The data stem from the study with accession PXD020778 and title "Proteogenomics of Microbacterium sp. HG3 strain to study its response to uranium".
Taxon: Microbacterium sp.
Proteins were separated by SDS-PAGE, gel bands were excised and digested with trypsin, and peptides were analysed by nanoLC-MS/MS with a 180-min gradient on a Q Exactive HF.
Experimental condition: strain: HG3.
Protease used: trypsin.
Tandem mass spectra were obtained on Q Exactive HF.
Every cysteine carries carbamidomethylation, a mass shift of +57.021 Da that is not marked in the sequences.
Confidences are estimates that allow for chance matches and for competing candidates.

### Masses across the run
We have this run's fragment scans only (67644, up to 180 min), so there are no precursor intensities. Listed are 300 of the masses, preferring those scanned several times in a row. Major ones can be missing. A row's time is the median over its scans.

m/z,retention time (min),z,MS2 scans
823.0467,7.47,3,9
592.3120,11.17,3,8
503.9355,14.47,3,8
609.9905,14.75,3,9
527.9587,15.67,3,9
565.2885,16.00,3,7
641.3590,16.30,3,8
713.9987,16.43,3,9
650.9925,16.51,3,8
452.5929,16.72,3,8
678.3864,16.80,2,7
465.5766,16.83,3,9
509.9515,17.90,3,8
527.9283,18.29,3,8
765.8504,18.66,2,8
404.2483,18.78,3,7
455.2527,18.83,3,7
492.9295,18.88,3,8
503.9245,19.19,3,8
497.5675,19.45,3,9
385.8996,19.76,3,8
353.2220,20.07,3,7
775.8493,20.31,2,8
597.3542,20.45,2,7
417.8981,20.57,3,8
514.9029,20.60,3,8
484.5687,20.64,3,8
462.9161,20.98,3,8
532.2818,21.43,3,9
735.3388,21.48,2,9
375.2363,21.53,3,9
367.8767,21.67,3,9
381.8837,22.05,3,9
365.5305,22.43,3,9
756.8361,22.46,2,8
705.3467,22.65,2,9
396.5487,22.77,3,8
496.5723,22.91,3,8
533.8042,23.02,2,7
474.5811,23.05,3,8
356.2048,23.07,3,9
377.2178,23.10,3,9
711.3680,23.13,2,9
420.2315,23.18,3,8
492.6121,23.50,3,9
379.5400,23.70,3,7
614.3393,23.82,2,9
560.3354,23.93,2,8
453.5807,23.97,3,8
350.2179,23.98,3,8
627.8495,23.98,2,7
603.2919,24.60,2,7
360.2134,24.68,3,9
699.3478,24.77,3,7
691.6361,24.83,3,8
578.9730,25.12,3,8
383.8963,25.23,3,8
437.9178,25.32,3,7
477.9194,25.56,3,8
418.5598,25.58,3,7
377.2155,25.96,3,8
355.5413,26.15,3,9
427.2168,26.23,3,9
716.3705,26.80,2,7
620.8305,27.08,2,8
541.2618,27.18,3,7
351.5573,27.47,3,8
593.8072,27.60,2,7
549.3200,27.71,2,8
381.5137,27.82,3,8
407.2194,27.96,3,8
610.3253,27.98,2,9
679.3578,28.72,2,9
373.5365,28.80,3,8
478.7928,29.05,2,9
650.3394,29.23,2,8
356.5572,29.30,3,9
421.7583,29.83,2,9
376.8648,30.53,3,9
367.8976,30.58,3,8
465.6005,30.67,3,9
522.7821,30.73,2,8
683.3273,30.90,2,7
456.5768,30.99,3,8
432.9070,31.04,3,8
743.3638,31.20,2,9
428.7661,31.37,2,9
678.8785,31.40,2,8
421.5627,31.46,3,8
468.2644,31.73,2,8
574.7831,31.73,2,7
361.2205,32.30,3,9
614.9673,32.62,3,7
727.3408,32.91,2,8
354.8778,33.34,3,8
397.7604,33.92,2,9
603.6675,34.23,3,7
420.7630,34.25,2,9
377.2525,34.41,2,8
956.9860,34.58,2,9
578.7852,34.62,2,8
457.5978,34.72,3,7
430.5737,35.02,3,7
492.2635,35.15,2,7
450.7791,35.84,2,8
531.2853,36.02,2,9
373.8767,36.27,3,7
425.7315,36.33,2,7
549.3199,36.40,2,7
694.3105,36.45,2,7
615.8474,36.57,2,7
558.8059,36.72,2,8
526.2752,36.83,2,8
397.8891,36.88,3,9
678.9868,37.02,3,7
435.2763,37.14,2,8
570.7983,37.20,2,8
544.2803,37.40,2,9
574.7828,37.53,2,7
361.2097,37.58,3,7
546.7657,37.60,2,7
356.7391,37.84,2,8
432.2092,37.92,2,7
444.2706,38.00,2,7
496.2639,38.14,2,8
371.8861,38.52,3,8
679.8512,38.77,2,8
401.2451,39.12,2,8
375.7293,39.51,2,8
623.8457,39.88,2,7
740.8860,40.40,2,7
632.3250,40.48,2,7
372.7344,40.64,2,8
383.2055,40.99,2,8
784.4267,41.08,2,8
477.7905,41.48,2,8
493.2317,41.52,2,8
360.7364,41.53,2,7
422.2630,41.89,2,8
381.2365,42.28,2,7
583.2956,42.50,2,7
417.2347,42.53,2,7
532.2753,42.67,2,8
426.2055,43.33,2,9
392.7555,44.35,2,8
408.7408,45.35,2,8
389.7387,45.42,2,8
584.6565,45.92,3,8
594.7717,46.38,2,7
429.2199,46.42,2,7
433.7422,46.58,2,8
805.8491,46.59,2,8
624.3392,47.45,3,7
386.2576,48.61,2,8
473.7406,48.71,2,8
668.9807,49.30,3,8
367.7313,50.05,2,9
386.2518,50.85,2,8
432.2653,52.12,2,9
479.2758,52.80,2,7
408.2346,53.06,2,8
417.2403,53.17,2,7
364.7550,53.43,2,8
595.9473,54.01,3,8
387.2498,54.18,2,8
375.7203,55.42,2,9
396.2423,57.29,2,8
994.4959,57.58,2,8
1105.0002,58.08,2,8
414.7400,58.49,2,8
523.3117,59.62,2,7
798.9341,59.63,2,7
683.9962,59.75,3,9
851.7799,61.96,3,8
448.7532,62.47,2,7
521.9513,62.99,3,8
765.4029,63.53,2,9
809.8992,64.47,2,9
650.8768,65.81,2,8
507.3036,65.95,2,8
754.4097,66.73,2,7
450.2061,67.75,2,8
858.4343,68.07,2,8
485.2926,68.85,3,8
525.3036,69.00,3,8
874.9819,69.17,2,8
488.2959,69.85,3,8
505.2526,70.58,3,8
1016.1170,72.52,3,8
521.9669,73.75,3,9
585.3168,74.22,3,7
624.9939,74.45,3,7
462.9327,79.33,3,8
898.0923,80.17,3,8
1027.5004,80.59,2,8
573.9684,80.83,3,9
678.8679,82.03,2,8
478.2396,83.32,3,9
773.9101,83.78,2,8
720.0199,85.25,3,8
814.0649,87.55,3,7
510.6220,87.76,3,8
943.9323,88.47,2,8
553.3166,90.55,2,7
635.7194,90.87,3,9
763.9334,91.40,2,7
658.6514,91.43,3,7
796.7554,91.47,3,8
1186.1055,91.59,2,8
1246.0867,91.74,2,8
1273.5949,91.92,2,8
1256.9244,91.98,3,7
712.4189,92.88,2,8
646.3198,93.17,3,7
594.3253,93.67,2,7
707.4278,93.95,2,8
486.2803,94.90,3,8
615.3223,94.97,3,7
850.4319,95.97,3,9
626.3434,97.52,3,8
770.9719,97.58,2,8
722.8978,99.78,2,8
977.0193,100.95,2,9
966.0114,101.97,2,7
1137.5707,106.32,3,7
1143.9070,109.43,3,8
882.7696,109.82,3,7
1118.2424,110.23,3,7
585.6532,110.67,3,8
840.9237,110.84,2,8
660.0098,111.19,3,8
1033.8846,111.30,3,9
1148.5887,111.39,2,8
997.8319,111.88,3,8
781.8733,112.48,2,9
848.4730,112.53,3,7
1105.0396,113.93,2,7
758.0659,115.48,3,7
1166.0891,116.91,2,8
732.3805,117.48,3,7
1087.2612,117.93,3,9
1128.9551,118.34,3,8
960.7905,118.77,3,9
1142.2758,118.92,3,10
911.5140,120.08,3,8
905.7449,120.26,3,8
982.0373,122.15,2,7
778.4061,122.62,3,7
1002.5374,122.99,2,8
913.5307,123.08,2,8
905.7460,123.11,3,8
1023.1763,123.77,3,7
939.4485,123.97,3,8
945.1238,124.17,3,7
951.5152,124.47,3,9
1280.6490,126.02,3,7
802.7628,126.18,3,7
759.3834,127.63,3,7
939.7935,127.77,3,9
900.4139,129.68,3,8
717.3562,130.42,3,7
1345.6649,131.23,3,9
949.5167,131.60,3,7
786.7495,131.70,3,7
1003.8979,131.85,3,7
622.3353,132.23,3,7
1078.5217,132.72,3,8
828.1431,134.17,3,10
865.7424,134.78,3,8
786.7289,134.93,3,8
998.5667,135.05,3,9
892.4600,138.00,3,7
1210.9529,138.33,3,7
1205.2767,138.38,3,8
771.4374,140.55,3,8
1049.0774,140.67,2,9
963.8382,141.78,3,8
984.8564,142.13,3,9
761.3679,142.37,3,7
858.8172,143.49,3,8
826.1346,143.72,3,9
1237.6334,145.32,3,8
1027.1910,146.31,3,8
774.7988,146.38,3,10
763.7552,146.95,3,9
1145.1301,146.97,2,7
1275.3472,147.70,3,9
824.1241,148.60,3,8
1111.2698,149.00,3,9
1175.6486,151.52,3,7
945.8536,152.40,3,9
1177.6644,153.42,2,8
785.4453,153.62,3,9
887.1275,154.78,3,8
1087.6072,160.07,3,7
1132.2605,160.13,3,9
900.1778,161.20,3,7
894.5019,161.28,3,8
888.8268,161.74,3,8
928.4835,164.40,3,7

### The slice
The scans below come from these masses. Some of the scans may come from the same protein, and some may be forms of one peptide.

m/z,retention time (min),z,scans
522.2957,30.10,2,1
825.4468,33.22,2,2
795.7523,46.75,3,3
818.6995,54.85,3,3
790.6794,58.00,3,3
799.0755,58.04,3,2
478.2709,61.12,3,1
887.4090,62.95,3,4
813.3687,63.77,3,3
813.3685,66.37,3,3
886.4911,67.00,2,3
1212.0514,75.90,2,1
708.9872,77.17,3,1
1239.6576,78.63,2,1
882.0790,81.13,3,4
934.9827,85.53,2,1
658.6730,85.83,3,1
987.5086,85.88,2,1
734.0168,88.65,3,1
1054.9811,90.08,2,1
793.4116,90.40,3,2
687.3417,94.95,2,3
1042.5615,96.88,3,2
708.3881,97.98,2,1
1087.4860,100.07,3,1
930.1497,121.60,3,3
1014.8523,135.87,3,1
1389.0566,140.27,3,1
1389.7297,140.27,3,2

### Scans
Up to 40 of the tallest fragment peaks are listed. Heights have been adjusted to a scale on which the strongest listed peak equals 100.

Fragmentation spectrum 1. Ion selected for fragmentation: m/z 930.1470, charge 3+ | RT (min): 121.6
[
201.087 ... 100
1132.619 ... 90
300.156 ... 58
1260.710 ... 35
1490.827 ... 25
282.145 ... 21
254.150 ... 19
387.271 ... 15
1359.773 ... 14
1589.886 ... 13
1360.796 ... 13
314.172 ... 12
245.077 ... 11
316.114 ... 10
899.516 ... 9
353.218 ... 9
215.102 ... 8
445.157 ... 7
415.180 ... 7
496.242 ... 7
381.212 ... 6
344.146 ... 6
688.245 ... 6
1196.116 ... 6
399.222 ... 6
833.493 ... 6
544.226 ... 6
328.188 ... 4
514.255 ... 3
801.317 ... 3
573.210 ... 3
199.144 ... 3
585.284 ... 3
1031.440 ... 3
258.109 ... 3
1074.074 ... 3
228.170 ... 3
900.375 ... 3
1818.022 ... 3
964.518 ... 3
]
Plausible peptides:
#1 EAVVDEAEGADIVMVKPAMAFLDVLR (99%)
Source protein: Delta-aminolevulinic acid dehydratase (hemB, A0AAJ6AP94, Microbacterium maritypicum)
Explained peaks:
387.271,y3
833.493,y7
964.518,y8
1132.619,y10
1260.710,y11
1359.773,y12
1490.827,y13
1589.886,y14
1818.022,y16
201.087,b2
300.156,b3
399.222,b4
514.255,b5
282.145,b3-H2O
381.212,b4-H2O
496.242,b5-H2O
199.144,internal-VV
215.102,internal-VD
228.170,internal-VK
245.077,internal-DE
258.109,internal-AEG
314.172,internal-VVD
316.114,internal-DEA
328.188,internal-DIV
344.146,internal-VDE
415.180,internal-VDEA
445.157,internal-DEAE

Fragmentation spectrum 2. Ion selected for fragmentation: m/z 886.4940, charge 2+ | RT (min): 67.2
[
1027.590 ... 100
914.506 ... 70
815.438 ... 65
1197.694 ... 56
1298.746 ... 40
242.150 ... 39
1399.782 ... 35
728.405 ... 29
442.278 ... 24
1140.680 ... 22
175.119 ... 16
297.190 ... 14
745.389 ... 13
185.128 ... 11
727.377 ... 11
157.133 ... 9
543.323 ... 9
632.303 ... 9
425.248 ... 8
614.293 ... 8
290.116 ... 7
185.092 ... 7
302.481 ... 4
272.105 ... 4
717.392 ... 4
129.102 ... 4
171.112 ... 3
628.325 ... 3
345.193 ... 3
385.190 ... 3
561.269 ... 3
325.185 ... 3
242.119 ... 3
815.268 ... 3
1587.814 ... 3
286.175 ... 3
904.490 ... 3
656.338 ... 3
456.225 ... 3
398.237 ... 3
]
Plausible peptides:
#1 ALGMTTGIIVSGQTPAVR (99%)
Source protein: Protein translocase subunit SecA (secA, A0AAJ5V9M0, Microbacterium maritypicum)
Explained peaks:
175.119,y1
442.278,y4
543.323,y5
728.405,y7
815.438,y8
914.506,y9
1027.590,y10
1140.680,y11
1197.694,y12
1298.746,y13
1399.782,y14
185.128,b2
242.150,b3
632.303,b7
745.389,b8
425.248,y4-NH3
456.225,b5-H2O
614.293,b7-H2O
727.377,b8-H2O
157.133,a2
717.392,a8
171.112,internal-LG
272.105,internal-GMT-H2O
290.116,internal-GMT

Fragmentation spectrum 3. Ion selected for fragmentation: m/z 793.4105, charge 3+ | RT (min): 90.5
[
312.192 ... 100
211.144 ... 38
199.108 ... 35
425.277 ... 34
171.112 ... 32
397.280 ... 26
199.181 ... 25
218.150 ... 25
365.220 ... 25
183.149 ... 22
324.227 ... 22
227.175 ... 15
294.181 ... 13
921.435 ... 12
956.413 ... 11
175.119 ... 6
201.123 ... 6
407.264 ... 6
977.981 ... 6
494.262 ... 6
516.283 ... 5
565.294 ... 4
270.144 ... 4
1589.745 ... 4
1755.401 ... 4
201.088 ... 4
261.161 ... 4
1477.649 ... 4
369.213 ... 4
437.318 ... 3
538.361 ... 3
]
Plausible peptides:
#1 TPLIISGPSSGEANRWFAEFAK (90%)
Source protein: Protein translocase subunit SecA (secA, A0AAJ5V9M0, Microbacterium maritypicum)
Explained peaks:
218.150,y2
365.220,y3
494.262,y4
565.294,y5
199.108,b2
312.192,b3
425.277,b4
538.361,b5
201.123,y2-NH3
294.181,b3-H2O
407.264,b4-H2O
171.112,a2
397.280,a4
183.149,internal-PL-CO
199.181,internal-LI-CO
201.088,internal-EA
211.144,internal-PL
227.175,internal-LI
324.227,internal-PLI

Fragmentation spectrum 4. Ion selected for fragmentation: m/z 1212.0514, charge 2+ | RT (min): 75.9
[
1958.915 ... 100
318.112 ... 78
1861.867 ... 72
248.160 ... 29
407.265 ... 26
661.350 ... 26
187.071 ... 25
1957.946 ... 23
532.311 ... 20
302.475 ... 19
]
Plausible peptides:
#1 EGMFPPIVMDEERDDEGNITK picked at isotope +1 (90%)
Explained peaks:
248.160,y2
532.311,y5
661.350,y6
187.071,b2
318.112,b3
407.265,internal-PPIV

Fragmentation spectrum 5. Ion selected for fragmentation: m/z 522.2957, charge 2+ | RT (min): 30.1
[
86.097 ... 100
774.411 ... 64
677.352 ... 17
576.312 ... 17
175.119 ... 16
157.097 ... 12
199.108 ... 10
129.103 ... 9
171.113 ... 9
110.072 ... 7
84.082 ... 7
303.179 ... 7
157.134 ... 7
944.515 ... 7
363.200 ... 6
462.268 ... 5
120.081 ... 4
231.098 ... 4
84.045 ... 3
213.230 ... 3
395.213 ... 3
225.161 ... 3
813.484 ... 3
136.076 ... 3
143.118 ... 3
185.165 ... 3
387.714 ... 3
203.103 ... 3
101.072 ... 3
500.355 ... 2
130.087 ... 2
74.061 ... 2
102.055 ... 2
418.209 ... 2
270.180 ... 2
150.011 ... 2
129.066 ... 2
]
Plausible peptides:
#1 VGLPTNVSTR (99%)
Source protein: ABC transporter ATP-binding protein (PWF71_17335, A0AAJ5VB97, Microbacterium maritypicum)
Explained peaks:
175.119,y1
363.200,y3
462.268,y4
576.312,y5
677.352,y6
774.411,y7
387.714,y7++
944.515,y9
157.097,b2
270.180,b3
129.103,a2
143.118,internal-GL-CO
171.113,internal-GL
199.108,internal-PT
74.061,T immonium
86.097,L/I immonium

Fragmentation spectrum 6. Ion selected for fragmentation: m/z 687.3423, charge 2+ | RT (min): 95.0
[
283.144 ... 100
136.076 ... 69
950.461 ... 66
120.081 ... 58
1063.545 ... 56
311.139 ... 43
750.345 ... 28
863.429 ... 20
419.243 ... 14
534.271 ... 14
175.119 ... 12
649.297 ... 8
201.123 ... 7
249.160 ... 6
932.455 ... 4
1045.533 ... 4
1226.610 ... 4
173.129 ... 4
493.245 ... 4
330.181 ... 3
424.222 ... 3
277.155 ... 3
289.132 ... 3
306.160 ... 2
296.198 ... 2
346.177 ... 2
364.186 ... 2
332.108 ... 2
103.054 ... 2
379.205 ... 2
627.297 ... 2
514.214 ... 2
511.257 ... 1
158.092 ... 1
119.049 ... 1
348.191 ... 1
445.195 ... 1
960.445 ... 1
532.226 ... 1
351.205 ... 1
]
Plausible peptides:
#1 FYLSLTDDLMR (99%)
Source protein: Protein translocase subunit SecA (secA, A0AAJ5V9M0, Microbacterium maritypicum)
Explained peaks:
175.119,y1
306.160,y2
419.243,y3
534.271,y4
649.297,y5
750.345,y6
863.429,y7
950.461,y8
1063.545,y9
1226.610,y10
311.139,b2
424.222,b3
511.257,b4
158.092,y1-NH3
289.132,y2-NH3
932.455,y8-H2O
1045.533,y9-H2O
493.245,b4-H2O
283.144,a2
173.129,internal-LS-CO
201.123,internal-LS
249.160,internal-YL-CO
277.155,internal-YL
332.108,internal-TDD
346.177,internal-YLS-H2O
364.186,internal-YLS
445.195,internal-LTDD
120.081,F immonium
136.076,Y immonium

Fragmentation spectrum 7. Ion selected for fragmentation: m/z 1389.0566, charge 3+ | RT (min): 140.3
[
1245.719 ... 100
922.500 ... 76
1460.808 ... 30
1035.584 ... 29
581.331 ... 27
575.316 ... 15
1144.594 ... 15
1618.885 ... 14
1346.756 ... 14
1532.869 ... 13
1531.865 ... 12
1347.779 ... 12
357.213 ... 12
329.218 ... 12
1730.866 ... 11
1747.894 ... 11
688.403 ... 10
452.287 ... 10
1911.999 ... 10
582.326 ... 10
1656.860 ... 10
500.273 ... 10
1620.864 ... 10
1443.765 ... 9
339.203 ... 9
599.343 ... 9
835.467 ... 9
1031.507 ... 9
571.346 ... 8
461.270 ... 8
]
Plausible peptides:
#1 TVGVLEPGIEKVEDYLGIDNLYESANTPLISFLNNSIK (90%)
Source protein: Protein translocase subunit SecA (secA, A0AAJ5V9M0, Microbacterium maritypicum)
Explained peaks:
461.270,y4
575.316,y5
688.403,y6
835.467,y7
922.500,y8
1035.584,y9
1245.719,y11
1346.756,y12
1460.808,y13
1531.865,y14
1618.885,y15
1747.894,y16
357.213,b4
599.343,b6
329.218,y3-H2O
1443.765,y13-NH3
339.203,b4-H2O
452.287,b5-H2O
581.331,b6-H2O
1656.860,b31-H2O++
571.346,a6
1532.869,y14 iso1

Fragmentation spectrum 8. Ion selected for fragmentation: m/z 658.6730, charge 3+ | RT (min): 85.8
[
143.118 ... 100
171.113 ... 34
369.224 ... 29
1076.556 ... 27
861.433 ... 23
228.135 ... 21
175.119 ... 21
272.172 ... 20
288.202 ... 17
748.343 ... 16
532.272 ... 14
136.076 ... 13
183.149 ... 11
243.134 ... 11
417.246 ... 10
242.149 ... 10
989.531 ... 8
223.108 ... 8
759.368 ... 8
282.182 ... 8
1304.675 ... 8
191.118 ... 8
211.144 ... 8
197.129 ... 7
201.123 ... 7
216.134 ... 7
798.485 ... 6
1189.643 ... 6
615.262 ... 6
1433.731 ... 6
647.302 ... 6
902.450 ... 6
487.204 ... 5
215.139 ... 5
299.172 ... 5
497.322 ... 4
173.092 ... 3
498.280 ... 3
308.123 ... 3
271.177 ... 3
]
Plausible peptides:
#1 AVGALEEDISKLTDDELR (99%)
Source protein: Protein translocase subunit SecA (secA, A0AAJ5V9M0, Microbacterium maritypicum)
Explained peaks:
175.119,y1
288.202,y2
417.246,y3
532.272,y4
647.302,y5
748.343,y6
861.433,y7
989.531,y8
1076.556,y9
1189.643,y10
1304.675,y11
1433.731,y12
902.450,y16++
171.113,b2
228.135,b3
299.172,b4
271.177,y2-NH3
143.118,a2
197.129,internal-LT-H2O
201.123,internal-IS
215.139,internal-LT
216.134,internal-SK
242.149,internal-GAL
243.134,internal-LE
487.204,internal-LEED

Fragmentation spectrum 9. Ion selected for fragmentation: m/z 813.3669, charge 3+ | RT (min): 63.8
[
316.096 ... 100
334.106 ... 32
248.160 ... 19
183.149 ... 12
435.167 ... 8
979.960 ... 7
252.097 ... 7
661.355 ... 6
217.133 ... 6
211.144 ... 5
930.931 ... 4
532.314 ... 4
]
Plausible peptides:
#1 EGM[+15.9949]FPPIVMDEERDDEGNITK (90%)
Explained peaks:
248.160,y2
532.314,y5
661.355,y6
930.931,y16++
334.106,b3
316.096,b3-H2O
183.149,internal-PI-CO
211.144,internal-PI

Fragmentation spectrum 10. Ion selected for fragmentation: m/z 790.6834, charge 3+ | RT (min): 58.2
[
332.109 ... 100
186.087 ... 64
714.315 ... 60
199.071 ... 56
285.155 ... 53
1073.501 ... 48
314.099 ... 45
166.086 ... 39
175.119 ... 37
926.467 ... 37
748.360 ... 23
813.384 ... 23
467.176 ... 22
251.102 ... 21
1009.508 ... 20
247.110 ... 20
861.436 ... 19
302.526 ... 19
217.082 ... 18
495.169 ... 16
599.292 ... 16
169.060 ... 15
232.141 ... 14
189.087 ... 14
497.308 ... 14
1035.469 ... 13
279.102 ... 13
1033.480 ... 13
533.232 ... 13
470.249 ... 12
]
Plausible peptides:
#1 DTDYVVM[+15.9949]NDEVM[+15.9949]IVDEHTGR (99%)
Source protein: Protein translocase subunit SecA (secA, A0AAJ5V9M0, Microbacterium maritypicum)
Explained peaks:
175.119,y1
232.141,y2
470.249,y4
599.292,y5
714.315,y6
813.384,y7
926.467,y8
1073.501,y9
217.082,b2
332.109,b3
495.169,b4
1009.508,y9-CH4SO
199.071,b2-H2O
314.099,b3-H2O
189.087,a2
467.176,a4
247.110,internal-VM[+15.9949]

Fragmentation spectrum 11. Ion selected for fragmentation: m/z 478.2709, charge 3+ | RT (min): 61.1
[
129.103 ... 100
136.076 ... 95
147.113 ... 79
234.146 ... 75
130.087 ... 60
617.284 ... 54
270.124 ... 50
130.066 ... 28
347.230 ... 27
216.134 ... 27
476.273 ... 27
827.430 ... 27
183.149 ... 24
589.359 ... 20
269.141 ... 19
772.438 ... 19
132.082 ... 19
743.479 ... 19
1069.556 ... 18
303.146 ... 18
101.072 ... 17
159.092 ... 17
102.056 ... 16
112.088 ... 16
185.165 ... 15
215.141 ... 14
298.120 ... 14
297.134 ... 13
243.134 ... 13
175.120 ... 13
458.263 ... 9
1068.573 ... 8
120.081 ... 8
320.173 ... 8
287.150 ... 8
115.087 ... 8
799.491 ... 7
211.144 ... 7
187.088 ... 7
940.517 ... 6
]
Plausible peptides:
#1 QWYRPLIELSK (99%)
Explained peaks:
147.113,y1
234.146,y2
347.230,y3
476.273,y4
589.359,y5
799.491,y7
129.103,y1-H2O
130.087,y1-NH3
216.134,y2-H2O
458.263,y4-H2O
297.134,b2-H2O
298.120,b2-NH3
617.284,b4-NH3
827.430,b6-NH3
1068.573,b8-H2O
1069.556,b8-NH3
101.072,a1
287.150,a2
183.149,internal-PL-CO
211.144,internal-PL
215.141,internal-IE-CO
243.134,internal-IE
320.173,internal-YR
102.056,E immonium
112.088,R-NH3 immonium
136.076,Y immonium
159.092,W immonium

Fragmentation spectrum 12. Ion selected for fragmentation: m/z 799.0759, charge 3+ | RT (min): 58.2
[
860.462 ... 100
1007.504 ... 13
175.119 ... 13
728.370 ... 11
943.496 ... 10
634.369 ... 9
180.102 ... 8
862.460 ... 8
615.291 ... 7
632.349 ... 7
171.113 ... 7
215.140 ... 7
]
Plausible peptides:
#1 ARFEKGETLDQLM[+15.9949]PEAFAAVR (90%)
Source protein: Protein translocase subunit SecA (secA, A0AAJ5V9M0, Microbacterium maritypicum)
Explained peaks:
175.119,y1
634.369,y6
860.462,y8
1007.504,y9
632.349,b5
943.496,y9-CH4SO
171.113,internal-AV
215.140,internal-TL

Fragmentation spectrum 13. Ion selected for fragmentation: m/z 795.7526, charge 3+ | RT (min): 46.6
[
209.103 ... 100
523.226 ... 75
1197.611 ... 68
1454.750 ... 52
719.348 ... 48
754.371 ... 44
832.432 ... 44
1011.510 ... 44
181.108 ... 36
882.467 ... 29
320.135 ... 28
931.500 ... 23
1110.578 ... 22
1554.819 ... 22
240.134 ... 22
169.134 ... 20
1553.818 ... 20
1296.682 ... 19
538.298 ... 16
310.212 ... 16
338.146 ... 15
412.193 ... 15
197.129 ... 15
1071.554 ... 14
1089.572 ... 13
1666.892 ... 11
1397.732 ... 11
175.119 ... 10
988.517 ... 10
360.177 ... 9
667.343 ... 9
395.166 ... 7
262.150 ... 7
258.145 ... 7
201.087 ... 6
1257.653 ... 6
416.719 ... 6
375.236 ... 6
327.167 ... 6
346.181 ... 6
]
Plausible peptides:
#1 HAEGQPVLVGTVSVEKSEYLSR (99%)
Source protein: Protein translocase subunit SecA (secA, A0AAJ5V9M0, Microbacterium maritypicum)
Explained peaks:
175.119,y1
262.150,y2
375.236,y3
538.298,y4
667.343,y5
754.371,y6
882.467,y7
1011.510,y8
1110.578,y9
1197.611,y10
1296.682,y11
1397.732,y12
1454.750,y13
1553.818,y14
1666.892,y15
209.103,b2
338.146,b3
395.166,b4
523.226,b5
719.348,b7
360.177,b7++
832.432,b8
416.719,b8++
931.500,b9
988.517,b10
1089.572,b11
320.135,b3-H2O
1071.554,b11-H2O
1257.653,b13-H2O
181.108,a2
169.134,internal-PV-CO
197.129,internal-PV
201.087,internal-AE
240.134,internal-EK-H2O
258.145,internal-EK
310.212,internal-PVL
1554.819,y14 iso1

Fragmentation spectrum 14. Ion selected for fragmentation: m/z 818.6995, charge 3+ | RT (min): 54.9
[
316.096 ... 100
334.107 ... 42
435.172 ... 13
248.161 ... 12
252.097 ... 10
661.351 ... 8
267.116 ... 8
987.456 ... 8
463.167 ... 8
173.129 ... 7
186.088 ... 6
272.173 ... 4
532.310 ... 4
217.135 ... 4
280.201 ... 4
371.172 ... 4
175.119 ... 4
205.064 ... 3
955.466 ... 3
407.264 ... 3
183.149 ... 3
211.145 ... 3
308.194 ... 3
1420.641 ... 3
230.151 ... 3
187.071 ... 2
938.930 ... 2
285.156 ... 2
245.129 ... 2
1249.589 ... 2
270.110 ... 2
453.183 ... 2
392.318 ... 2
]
Against scan 9, this peptide measures about 16.00 Da heavier. Recurring here: scan 9's b3, y2, y5 and y6. Moved by the same mass, divided by the ion's charge: scan 9's y16++ to 938.930.
Plausible peptides:
#1 EGM[+15.9949]FPPIVM[+15.9949]DEERDDEGNITK (90%)
Explained peaks:
248.161,y2
532.310,y5
661.351,y6
938.930,y16++
987.456,y17++
187.071,b2
334.107,b3
230.151,y2-H2O
955.466,y17-CH4SO++
270.110,b3-CH4SO
316.096,b3-H2O
463.167,b4-H2O
183.149,internal-PI-CO
205.064,internal-GM[+15.9949]
211.145,internal-PI
217.135,internal-FP-CO
245.129,internal-FP
285.156,internal-GNI
308.194,internal-PPI
407.264,internal-PPIV

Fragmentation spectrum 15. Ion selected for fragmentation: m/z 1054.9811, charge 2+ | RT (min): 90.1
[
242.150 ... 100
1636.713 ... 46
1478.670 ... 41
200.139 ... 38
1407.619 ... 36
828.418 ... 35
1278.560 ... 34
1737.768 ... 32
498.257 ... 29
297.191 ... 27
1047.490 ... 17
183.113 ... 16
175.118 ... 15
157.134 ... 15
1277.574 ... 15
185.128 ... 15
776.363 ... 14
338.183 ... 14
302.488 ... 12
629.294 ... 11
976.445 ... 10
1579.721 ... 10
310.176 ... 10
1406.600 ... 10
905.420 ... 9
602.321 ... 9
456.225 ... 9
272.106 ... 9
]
Plausible peptides:
#1 LAGMTGTAETEAAEFMSTYK (99%)
Source protein: Protein translocase subunit SecA (secA, A0AAJ5V9M0, Microbacterium maritypicum)
Explained peaks:
310.176,y2
498.257,y4
629.294,y5
776.363,y6
905.420,y7
976.445,y8
1047.490,y9
1277.574,y11
1406.600,y12
185.128,b2
242.150,b3
456.225,b5-H2O
157.134,a2

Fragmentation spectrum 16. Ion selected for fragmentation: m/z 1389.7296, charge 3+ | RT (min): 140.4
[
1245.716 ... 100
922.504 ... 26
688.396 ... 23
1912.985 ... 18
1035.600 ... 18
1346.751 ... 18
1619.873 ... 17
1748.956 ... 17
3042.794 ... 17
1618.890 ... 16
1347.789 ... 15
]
Plausible peptides:
#1 TVGVLEPGIEKVEDYLGIDNLYESANTPLISFLNNSIK picked at isotope +2 (55%)
#2 anything else (45%)
Source protein: Protein translocase subunit SecA (secA, A0AAJ5V9M0, Microbacterium maritypicum), if the peptide is right
Explained peaks:
688.396,y6
922.504,y8
1035.600,y9
1245.716,y11
1346.751,y12
1618.890,y15

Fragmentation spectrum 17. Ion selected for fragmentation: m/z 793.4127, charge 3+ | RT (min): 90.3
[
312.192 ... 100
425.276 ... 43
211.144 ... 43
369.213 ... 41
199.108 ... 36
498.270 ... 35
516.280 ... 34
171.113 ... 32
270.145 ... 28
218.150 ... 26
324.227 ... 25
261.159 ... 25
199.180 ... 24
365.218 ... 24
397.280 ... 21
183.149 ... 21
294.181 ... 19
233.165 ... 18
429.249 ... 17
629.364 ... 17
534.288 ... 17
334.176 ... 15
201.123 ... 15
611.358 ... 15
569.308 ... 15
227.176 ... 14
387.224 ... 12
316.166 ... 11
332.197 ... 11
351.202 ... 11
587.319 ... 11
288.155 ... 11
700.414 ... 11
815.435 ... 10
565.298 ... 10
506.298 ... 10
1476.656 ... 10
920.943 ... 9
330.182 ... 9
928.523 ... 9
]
Same precursor as scan 3 and at about the same time. Shared peaks include that scan's b2, b3, b4, y2, y3 and y5.
Plausible peptides:
#1 TPLIISGPSSGEANRWFAEFAK (90%)
Source protein: Protein translocase subunit SecA (secA, A0AAJ5V9M0, Microbacterium maritypicum)
Explained peaks:
218.150,y2
365.218,y3
565.298,y5
920.943,y17++
199.108,b2
312.192,b3
425.276,b4
201.123,y2-NH3
294.181,b3-H2O
171.113,a2
397.280,a4
324.227,internal-PLI

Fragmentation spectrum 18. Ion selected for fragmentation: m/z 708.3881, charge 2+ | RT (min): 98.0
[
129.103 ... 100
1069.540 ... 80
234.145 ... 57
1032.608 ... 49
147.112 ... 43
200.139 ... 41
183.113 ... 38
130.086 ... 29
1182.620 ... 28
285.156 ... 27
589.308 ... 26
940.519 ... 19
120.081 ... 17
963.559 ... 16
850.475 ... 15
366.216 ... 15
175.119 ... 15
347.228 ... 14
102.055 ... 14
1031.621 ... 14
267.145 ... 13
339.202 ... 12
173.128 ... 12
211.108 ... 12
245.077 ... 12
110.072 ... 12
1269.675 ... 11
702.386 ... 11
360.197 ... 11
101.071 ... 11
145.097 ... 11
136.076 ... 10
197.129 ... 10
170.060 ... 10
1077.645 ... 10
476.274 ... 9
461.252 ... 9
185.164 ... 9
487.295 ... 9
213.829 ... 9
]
Compared with scan 11, the neutral mass is about 17.03 Da lighter. Shared peaks include scan 11's y1, y2, y3 and y4.
Plausible peptides:
#1 [-17.0265]-QWYRPLIELSK (90%)
Explained peaks:
147.112,y1
234.145,y2
347.228,y3
476.274,y4
940.519,b7
1069.540,b8
1182.620,b9
1269.675,b10
129.103,y1-H2O
130.086,y1-NH3
101.071,Q immonium
102.055,E immonium
136.076,Y immonium
Another precursor seems to contribute: SLSLAHGALLIVDEIQTGAGR (3+), giving y1 175.119, y4 360.197, y6 589.308, y7 702.386, b9 850.475, b10 963.559

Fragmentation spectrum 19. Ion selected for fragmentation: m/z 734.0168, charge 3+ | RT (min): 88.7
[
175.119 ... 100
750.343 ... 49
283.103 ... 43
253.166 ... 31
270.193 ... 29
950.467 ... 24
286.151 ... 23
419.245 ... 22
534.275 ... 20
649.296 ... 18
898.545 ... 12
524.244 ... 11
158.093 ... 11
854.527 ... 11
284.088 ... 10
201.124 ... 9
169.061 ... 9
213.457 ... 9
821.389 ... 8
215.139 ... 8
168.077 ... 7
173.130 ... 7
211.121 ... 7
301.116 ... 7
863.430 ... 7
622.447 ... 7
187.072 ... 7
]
Relative to scan 6, the neutral mass is about 826.36 Da heavier. Shared peaks include scan 6's y1, y3, y4, y5, y6, y7 and y8.
Plausible peptides:
#1 QGDPGESRFYLSLTDDLMR (90%)
Source protein: Protein translocase subunit SecA (secA, A0AAJ5V9M0, Microbacterium maritypicum)
Explained peaks:
175.119,y1
419.245,y3
534.275,y4
649.296,y5
750.343,y6
863.430,y7
950.467,y8
301.116,b3
168.077,b2-H2O
169.061,b2-NH3
283.103,b3-H2O
284.088,b3-NH3
158.093,a2
173.130,internal-LS-CO
187.072,internal-GE
201.124,internal-LS
215.139,internal-LT

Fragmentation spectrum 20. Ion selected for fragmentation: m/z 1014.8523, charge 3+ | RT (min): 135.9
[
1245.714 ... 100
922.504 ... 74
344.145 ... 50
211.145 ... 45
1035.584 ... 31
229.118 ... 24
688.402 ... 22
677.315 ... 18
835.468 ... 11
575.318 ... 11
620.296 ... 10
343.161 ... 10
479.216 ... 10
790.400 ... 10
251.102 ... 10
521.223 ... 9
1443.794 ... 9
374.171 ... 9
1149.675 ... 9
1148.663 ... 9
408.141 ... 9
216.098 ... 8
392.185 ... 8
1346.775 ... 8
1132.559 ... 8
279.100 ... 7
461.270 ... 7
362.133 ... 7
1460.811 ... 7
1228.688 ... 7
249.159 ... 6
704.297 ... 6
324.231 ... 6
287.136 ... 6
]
Against scan 7, the neutral mass is about 1122.61 Da lighter. Recurring here: scan 7's y5, y6, y7, y8, y9, y11, y12 and y13.
Plausible peptides:
#1 VEDYLGIDNLYESANTPLISFLNNSIK (99%)
Source protein: Protein translocase subunit SecA (secA, A0AAJ5V9M0, Microbacterium maritypicum)
Explained peaks:
461.270,y4
575.318,y5
688.402,y6
835.468,y7
922.504,y8
1035.584,y9
1148.663,y10
1245.714,y11
1346.775,y12
1460.811,y13
229.118,b2
344.145,b3
620.296,b5
677.315,b6
790.400,b7
1132.559,b10
1228.688,y11-NH3
1443.794,y13-NH3
211.145,internal-PL
216.098,internal-NT
251.102,internal-DY-CO
279.100,internal-DY
287.136,internal-ANT
324.231,internal-PLI
343.161,internal-IDN
392.185,internal-DYL
408.141,internal-EDY
521.223,internal-EDYL
1149.675,y10 iso1

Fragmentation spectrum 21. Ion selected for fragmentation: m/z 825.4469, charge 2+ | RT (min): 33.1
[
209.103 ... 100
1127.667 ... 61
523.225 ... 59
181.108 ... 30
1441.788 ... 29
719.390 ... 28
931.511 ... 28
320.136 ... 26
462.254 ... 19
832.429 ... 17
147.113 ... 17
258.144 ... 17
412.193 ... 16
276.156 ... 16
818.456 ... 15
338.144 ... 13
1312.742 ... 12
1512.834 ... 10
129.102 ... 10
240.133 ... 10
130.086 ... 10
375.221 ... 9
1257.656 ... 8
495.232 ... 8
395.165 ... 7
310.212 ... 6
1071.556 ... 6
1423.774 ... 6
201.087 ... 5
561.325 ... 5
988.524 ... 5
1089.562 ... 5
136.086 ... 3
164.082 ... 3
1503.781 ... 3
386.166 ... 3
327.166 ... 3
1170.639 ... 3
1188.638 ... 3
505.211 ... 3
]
Compared with scan 13, this peptide measures about 735.36 Da lighter. The peaks in common include scan 13's b2, b3, b4, b5, b8, b9, b10 and b11. Moved by the same mass: that scan's y7 to 147.113 (y1 here), y8 to 276.156 (y2 here), y9 to 375.221 (y3 here), y10 to 462.254 (y4 here), y11 to 561.325 (y5 here).
Plausible peptides:
#1 HAEGQPVLVGTVSVEK (99%)
Source protein: Protein translocase subunit SecA (secA, A0AAJ5V9M0, Microbacterium maritypicum)
Explained peaks:
147.113,y1
276.156,y2
375.221,y3
462.254,y4
561.325,y5
719.390,y7
818.456,y8
1127.667,y11
1312.742,y13
1441.788,y14
1512.834,y15
209.103,b2
338.144,b3
395.165,b4
523.225,b5
832.429,b8
931.511,b9
988.524,b10
1089.562,b11
1188.638,b12
1503.781,b15
129.102,y1-H2O
130.086,y1-NH3
258.144,y2-H2O
1423.774,y14-H2O
320.136,b3-H2O
505.211,b5-H2O
1071.556,b11-H2O
1170.639,b12-H2O
1257.656,b13-H2O
181.108,a2
495.232,a5
201.087,internal-AE
310.212,internal-PVL
386.166,internal-AEGQ

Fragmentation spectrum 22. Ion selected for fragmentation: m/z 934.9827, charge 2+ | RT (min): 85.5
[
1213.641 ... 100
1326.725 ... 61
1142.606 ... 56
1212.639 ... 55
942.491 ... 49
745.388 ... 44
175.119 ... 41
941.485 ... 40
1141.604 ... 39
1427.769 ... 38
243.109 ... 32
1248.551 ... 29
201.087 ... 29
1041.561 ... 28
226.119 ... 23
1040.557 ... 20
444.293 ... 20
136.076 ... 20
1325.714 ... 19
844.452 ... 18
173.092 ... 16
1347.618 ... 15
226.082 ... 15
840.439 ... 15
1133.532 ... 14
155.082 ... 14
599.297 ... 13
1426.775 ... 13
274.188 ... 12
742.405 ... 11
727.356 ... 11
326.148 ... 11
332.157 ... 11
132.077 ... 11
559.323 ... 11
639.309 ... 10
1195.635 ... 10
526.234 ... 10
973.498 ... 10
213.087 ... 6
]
Plausible peptides:
#1 AENQTLATVTLQNYFR (99%)
Source protein: Protein translocase subunit SecA (secA, A0AAJ5V9M0, Microbacterium maritypicum)
Explained peaks:
175.119,y1
599.297,y4
727.356,y5
840.439,y6
941.485,y7
1040.557,y8
1141.604,y9
1212.639,y10
1325.714,y11
1426.775,y12
201.087,b2
1142.606,b11
639.309,b6-H2O
173.092,a2
243.109,internal-NQ
136.076,Y immonium

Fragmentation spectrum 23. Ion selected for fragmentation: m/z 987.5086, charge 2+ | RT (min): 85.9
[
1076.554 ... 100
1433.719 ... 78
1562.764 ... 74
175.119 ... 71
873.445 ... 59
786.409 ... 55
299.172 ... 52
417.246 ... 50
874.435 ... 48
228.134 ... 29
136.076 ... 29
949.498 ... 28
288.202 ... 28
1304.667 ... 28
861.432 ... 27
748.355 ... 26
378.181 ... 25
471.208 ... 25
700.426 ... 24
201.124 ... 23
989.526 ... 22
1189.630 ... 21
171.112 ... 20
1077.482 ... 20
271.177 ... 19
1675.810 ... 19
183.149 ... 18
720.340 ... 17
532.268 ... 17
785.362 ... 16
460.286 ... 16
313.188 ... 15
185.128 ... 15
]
The same neutral mass as scan 8, at another charge and at about the same time. The peaks in common include that scan's y4, y6, y7, y8, y9, y10, y11 and y12.
Plausible peptides:
#1 AVGALEEDISKLTDDELR (99%)
Source protein: Protein translocase subunit SecA (secA, A0AAJ5V9M0, Microbacterium maritypicum)
Explained peaks:
175.119,y1
288.202,y2
417.246,y3
532.268,y4
748.355,y6
861.432,y7
989.526,y8
1076.554,y9
1189.630,y10
1304.667,y11
1433.719,y12
1562.764,y13
1675.810,y14
171.112,b2
228.134,b3
299.172,b4
785.362,b8
271.177,y2-NH3
185.128,internal-AL
201.124,internal-IS

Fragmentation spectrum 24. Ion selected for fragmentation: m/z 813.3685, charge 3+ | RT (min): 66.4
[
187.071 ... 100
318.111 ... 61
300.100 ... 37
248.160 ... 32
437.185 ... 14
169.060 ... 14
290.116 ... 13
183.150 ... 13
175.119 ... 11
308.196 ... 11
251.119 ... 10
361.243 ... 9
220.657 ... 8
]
Against scan 14, this peptide measures about 15.99 Da lighter. Recurring here: scan 14's b2 and y2. Shifted by that mass: scan 14's b3 to 318.111.
Plausible peptides:
#1 EGMFPPIVM[+15.9949]DEERDDEGNITK (60%)
#2 anything else (40%)
Explained peaks:
248.160,y2
361.243,y3
187.071,b2
318.111,b3
169.060,b2-H2O
300.100,b3-H2O
290.116,a3
308.196,internal-PPI

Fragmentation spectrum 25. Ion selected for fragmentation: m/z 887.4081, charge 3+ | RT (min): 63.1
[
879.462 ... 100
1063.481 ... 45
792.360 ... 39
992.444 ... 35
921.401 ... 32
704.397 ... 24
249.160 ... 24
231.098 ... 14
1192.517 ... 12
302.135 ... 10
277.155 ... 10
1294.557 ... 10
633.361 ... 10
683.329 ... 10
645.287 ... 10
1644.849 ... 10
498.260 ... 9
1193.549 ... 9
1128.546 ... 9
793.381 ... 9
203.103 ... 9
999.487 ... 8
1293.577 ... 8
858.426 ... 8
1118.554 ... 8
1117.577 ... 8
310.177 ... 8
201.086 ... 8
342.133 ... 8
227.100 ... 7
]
Plausible peptides:
#1 LYDKLAGM[+15.9949]TGTAETEAAEFM[+15.9949]STYK (90%)
#2 LYDKLSGMTGTAETEAAEFM[+15.9949]STYK (5%)
Source protein: Protein translocase subunit SecA (secA, A0AAJ5V9M0, Microbacterium maritypicum)
Explained peaks under the best match:
310.177,y2
498.260,y4
645.287,y5
792.360,y6
921.401,y7
992.444,y8
1063.481,y9
1192.517,y10
1293.577,y11
277.155,b2
633.361,b5
704.397,b6
249.160,a2
201.086,internal-AE
203.103,internal-ET-CO
231.098,internal-ET
302.135,internal-TAE

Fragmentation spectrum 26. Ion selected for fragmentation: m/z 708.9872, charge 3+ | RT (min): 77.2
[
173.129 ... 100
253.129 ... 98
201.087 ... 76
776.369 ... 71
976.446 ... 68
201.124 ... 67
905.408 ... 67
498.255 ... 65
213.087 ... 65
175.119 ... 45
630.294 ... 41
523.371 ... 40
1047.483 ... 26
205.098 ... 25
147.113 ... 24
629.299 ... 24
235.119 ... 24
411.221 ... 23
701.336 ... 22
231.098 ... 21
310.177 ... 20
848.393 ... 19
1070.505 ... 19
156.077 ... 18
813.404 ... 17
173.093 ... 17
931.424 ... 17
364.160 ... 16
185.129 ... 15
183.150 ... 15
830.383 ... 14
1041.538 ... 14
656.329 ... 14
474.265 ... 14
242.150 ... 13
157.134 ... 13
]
Relative to scan 15, the neutral mass is about 15.99 Da heavier. Shared peaks include that scan's b3, y2, y4, y5, y6, y7, y8 and y9.
Plausible peptides:
#1 LAGM[+15.9949]TGTAETEAAEFMSTYK (55%)
#2 LSGMTGTAETEAAEFMSTYK (45%)
Source protein: Protein translocase subunit SecA (secA, A0AAJ5V9M0, Microbacterium maritypicum), if the peptide is right
Explained peaks under the best match:
147.113,y1
310.177,y2
411.221,y3
498.255,y4
629.299,y5
776.369,y6
905.408,y7
976.446,y8
1047.483,y9
185.129,b2
242.150,b3
848.393,b9
630.294,b7-H2O
701.336,b8-H2O
830.383,b9-H2O
931.424,b10-H2O
157.134,a2
173.093,internal-TA
201.087,internal-AE
213.087,internal-ET-H2O
231.098,internal-ET

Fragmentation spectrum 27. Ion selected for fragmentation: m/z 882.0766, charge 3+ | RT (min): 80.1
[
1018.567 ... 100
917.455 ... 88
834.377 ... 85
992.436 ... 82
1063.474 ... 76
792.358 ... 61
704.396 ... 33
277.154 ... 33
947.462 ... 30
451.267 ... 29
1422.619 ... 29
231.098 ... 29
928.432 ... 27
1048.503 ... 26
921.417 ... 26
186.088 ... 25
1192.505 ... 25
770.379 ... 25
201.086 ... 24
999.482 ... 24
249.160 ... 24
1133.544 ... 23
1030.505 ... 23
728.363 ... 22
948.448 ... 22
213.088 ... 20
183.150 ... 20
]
Compared with scan 25, this peptide measures about 15.99 Da lighter. The peaks in common include that scan's b2, b6, y6, y8 and y9.
Plausible peptides:
#1 LYDKLAGMTGTAETEAAEFM[+15.9949]STYK (90%)
Source protein: Protein translocase subunit SecA (secA, A0AAJ5V9M0, Microbacterium maritypicum)
Explained peaks:
792.358,y6
992.436,y8
1063.474,y9
277.154,b2
704.396,b6
728.363,y6-CH4SO
999.482,y9-CH4SO
249.160,a2

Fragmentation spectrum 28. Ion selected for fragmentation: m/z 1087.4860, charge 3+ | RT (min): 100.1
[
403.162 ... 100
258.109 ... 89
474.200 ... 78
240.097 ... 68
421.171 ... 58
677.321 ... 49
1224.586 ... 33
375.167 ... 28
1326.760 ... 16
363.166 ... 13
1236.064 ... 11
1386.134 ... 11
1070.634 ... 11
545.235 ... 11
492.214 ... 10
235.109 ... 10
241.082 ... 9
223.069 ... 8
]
Plausible peptides:
#1 EQYAADITYGTNNEFGFDYLRDNMAWR (60%)
#2 anything else (40%)
Source protein: Protein translocase subunit SecA (secA, A0AAJ5V9M0, Microbacterium maritypicum), if the peptide is right
Explained peaks:
677.321,y5
1224.586,y9
258.109,b2
421.171,b3
492.214,b4
240.097,b2-H2O
241.082,b2-NH3
403.162,b3-H2O
474.200,b4-H2O
545.235,b5-H2O
235.109,internal-YA
363.166,internal-QYA

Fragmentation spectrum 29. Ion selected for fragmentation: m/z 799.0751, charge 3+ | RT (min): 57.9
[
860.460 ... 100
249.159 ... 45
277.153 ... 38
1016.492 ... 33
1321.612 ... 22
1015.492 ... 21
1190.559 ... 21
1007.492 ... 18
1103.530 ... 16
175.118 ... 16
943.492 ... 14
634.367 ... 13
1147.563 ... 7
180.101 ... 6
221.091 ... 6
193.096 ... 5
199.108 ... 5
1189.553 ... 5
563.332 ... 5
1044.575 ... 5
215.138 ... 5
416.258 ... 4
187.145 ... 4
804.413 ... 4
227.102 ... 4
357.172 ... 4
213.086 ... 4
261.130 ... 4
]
Same precursor as scan 12 and at about the same time. The peaks in common include that scan's y1, y6, y8 and y9.
Plausible peptides:
#1 ARFEKGETLDQLM[+15.9949]PEAFAAVR (90%)
Source protein: Protein translocase subunit SecA (secA, A0AAJ5V9M0, Microbacterium maritypicum)
Explained peaks:
175.118,y1
416.258,y4
563.332,y5
634.367,y6
860.460,y8
1007.492,y9
1147.563,b10
943.492,y9-CH4SO

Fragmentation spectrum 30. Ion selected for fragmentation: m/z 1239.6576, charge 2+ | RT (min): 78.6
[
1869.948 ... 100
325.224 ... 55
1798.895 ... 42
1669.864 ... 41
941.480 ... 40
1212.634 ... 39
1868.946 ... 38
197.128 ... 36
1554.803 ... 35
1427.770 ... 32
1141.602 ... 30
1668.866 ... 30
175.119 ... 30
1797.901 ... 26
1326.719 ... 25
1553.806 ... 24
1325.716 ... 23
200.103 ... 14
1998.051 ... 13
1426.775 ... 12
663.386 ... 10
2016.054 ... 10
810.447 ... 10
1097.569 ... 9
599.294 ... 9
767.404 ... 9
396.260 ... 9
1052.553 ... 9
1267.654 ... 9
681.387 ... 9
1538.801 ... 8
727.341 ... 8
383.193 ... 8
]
Compared with scan 22, this peptide measures about 609.35 Da heavier. Recurring here: scan 22's y1, y4, y5, y7, y9, y10, y11 and y12. Moved by the same mass: scan 22's b2 to 810.447 (b8 here).
Plausible peptides:
#1 EGVPVKAENQTLATVTLQNYFR (99%)
Source protein: Protein translocase subunit SecA (secA, A0AAJ5V9M0, Microbacterium maritypicum)
Explained peaks:
175.119,y1
599.294,y4
727.341,y5
941.480,y7
1141.602,y9
1212.634,y10
1325.716,y11
1426.775,y12
1554.803,y13
1668.866,y14
1797.901,y15
1868.946,y16
383.193,b4
681.387,b7
810.447,b8
1052.553,b10
663.386,b7-H2O
197.128,internal-VP
325.224,internal-PVK
396.260,internal-PVKA
1326.719,y11 iso1
1669.864,y14 iso1
1798.895,y15 iso1

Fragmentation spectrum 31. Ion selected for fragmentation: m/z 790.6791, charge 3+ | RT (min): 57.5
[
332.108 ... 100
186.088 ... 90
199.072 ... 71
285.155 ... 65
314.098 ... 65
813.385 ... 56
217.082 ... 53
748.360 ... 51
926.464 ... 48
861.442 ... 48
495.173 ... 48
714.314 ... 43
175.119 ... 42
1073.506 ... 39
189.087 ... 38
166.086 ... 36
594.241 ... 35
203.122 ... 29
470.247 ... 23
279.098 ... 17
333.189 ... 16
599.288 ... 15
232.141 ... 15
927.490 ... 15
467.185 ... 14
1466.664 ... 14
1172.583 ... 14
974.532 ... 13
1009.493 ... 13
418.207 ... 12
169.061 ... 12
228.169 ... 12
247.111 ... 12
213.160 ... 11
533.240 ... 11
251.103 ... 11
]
The same precursor as scan 10. Shared peaks include scan 10's y1, y2, y4, y5, y6, y7, y8 and y9.
Plausible peptides:
#1 DTDYVVM[+15.9949]NDEVM[+15.9949]IVDEHTGR (99%)
Source protein: Protein translocase subunit SecA (secA, A0AAJ5V9M0, Microbacterium maritypicum)
Explained peaks:
175.119,y1
232.141,y2
333.189,y3
470.247,y4
599.288,y5
714.314,y6
813.385,y7
926.464,y8
1073.506,y9
1172.583,y10
217.082,b2
332.108,b3
495.173,b4
594.241,b5
199.072,b2-H2O
314.098,b3-H2O
189.087,a2
213.160,internal-IV
247.111,internal-VM[+15.9949]
251.103,internal-DY-CO
279.098,internal-DY

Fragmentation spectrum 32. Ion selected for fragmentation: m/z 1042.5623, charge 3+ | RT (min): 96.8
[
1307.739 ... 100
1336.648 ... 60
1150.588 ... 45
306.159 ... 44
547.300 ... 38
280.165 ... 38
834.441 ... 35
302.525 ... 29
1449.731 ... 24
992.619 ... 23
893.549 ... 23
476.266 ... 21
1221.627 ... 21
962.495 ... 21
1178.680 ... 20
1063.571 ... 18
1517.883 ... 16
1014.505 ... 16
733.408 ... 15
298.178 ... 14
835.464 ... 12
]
Plausible peptides:
#1 ALAARPSLLVADEPISALDASTQTSVAGLMR picked at isotope +1 (99%)
Source protein: ABC transporter ATP-binding protein (PWF71_17335, A0AAJ5VB97, Microbacterium maritypicum)
Explained peaks:
306.159,y2
476.266,y4
547.300,y5
733.408,y7
834.441,y8
962.495,y9
1063.571,y10
1150.588,y11
1221.627,y12
1336.648,y13
1449.731,y14
893.549,b9
992.619,b10
1178.680,b12
1307.739,b13
1517.883,b15
280.165,internal-PSL-H2O
298.178,internal-PSL

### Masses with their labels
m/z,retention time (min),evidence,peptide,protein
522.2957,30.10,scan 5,VGLPTNVSTR,ABC transporter ATP-binding protein (A0AAJ5VB97)
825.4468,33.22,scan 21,HAEGQPVLVGTVSVEK,secA
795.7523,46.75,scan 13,HAEGQPVLVGTVSVEKSEYLSR,secA
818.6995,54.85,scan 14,EGM[+15.9949]FPPIVM[+15.9949]DEERDDEGNITK,-
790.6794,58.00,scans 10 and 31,DTDYVVM[+15.9949]NDEVM[+15.9949]IVDEHTGR,secA
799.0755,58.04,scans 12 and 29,ARFEKGETLDQLM[+15.9949]PEAFAAVR,secA
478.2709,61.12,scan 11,QWYRPLIELSK,-
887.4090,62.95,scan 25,LYDKLAGM[+15.9949]TGTAETEAAEFM[+15.9949]STYK,secA
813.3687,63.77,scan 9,EGM[+15.9949]FPPIVMDEERDDEGNITK,-
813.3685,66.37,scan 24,EGMFPPIVM[+15.9949]DEERDDEGNITK (uncertain),-
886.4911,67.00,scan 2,ALGMTTGIIVSGQTPAVR,secA
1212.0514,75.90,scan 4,EGMFPPIVMDEERDDEGNITK picked at isotope +1,-
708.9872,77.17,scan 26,LAGM[+15.9949]TGTAETEAAEFMSTYK (uncertain),"secA, if the peptide is right"
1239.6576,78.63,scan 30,EGVPVKAENQTLATVTLQNYFR,secA
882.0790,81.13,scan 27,LYDKLAGMTGTAETEAAEFM[+15.9949]STYK,secA
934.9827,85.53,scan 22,AENQTLATVTLQNYFR,secA
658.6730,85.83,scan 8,AVGALEEDISKLTDDELR,secA
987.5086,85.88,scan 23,AVGALEEDISKLTDDELR,secA
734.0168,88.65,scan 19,QGDPGESRFYLSLTDDLMR,secA
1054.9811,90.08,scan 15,LAGMTGTAETEAAEFMSTYK,secA
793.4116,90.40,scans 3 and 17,TPLIISGPSSGEANRWFAEFAK,secA
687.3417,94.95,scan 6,FYLSLTDDLMR,secA
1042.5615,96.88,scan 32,ALAARPSLLVADEPISALDASTQTSVAGLMR picked at isotope +1,ABC transporter ATP-binding protein (A0AAJ5VB97)
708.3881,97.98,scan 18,[-17.0265]-QWYRPLIELSK,-
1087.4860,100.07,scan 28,EQYAADITYGTNNEFGFDYLRDNMAWR (uncertain),"secA, if the peptide is right"
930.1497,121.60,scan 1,EAVVDEAEGADIVMVKPAMAFLDVLR,hemB
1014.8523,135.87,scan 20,VEDYLGIDNLYESANTPLISFLNNSIK,secA
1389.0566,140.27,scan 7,TVGVLEPGIEKVEDYLGIDNLYESANTPLISFLNNSIK,secA
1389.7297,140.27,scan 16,TVGVLEPGIEKVEDYLGIDNLYESANTPLISFLNNSIK picked at isotope +2 (uncertain),"secA, if the peptide is right"

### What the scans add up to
- Scans 2, 3, 6, 7, 8, 10, 12, 13, 15, 17, 19, 20, 21, 22, 23, 25, 27, 29, 30 and 31: 15 peptides of Protein translocase subunit SecA (secA, A0AAJ5V9M0, Microbacterium maritypicum). These scans cover residues 26-43, 51-71, 148-165, 220-241, 260-297, 305-324, 343-388, 428-449 and 575-593 of its 933 residues. Scans 16, 26 and 28 may belong here too.
- Scans 5 and 32: 2 peptides of ABC transporter ATP-binding protein (PWF71_17335, A0AAJ5VB97, Microbacterium maritypicum). These scans cover residues 133-142 and 160-190 of its 279 residues.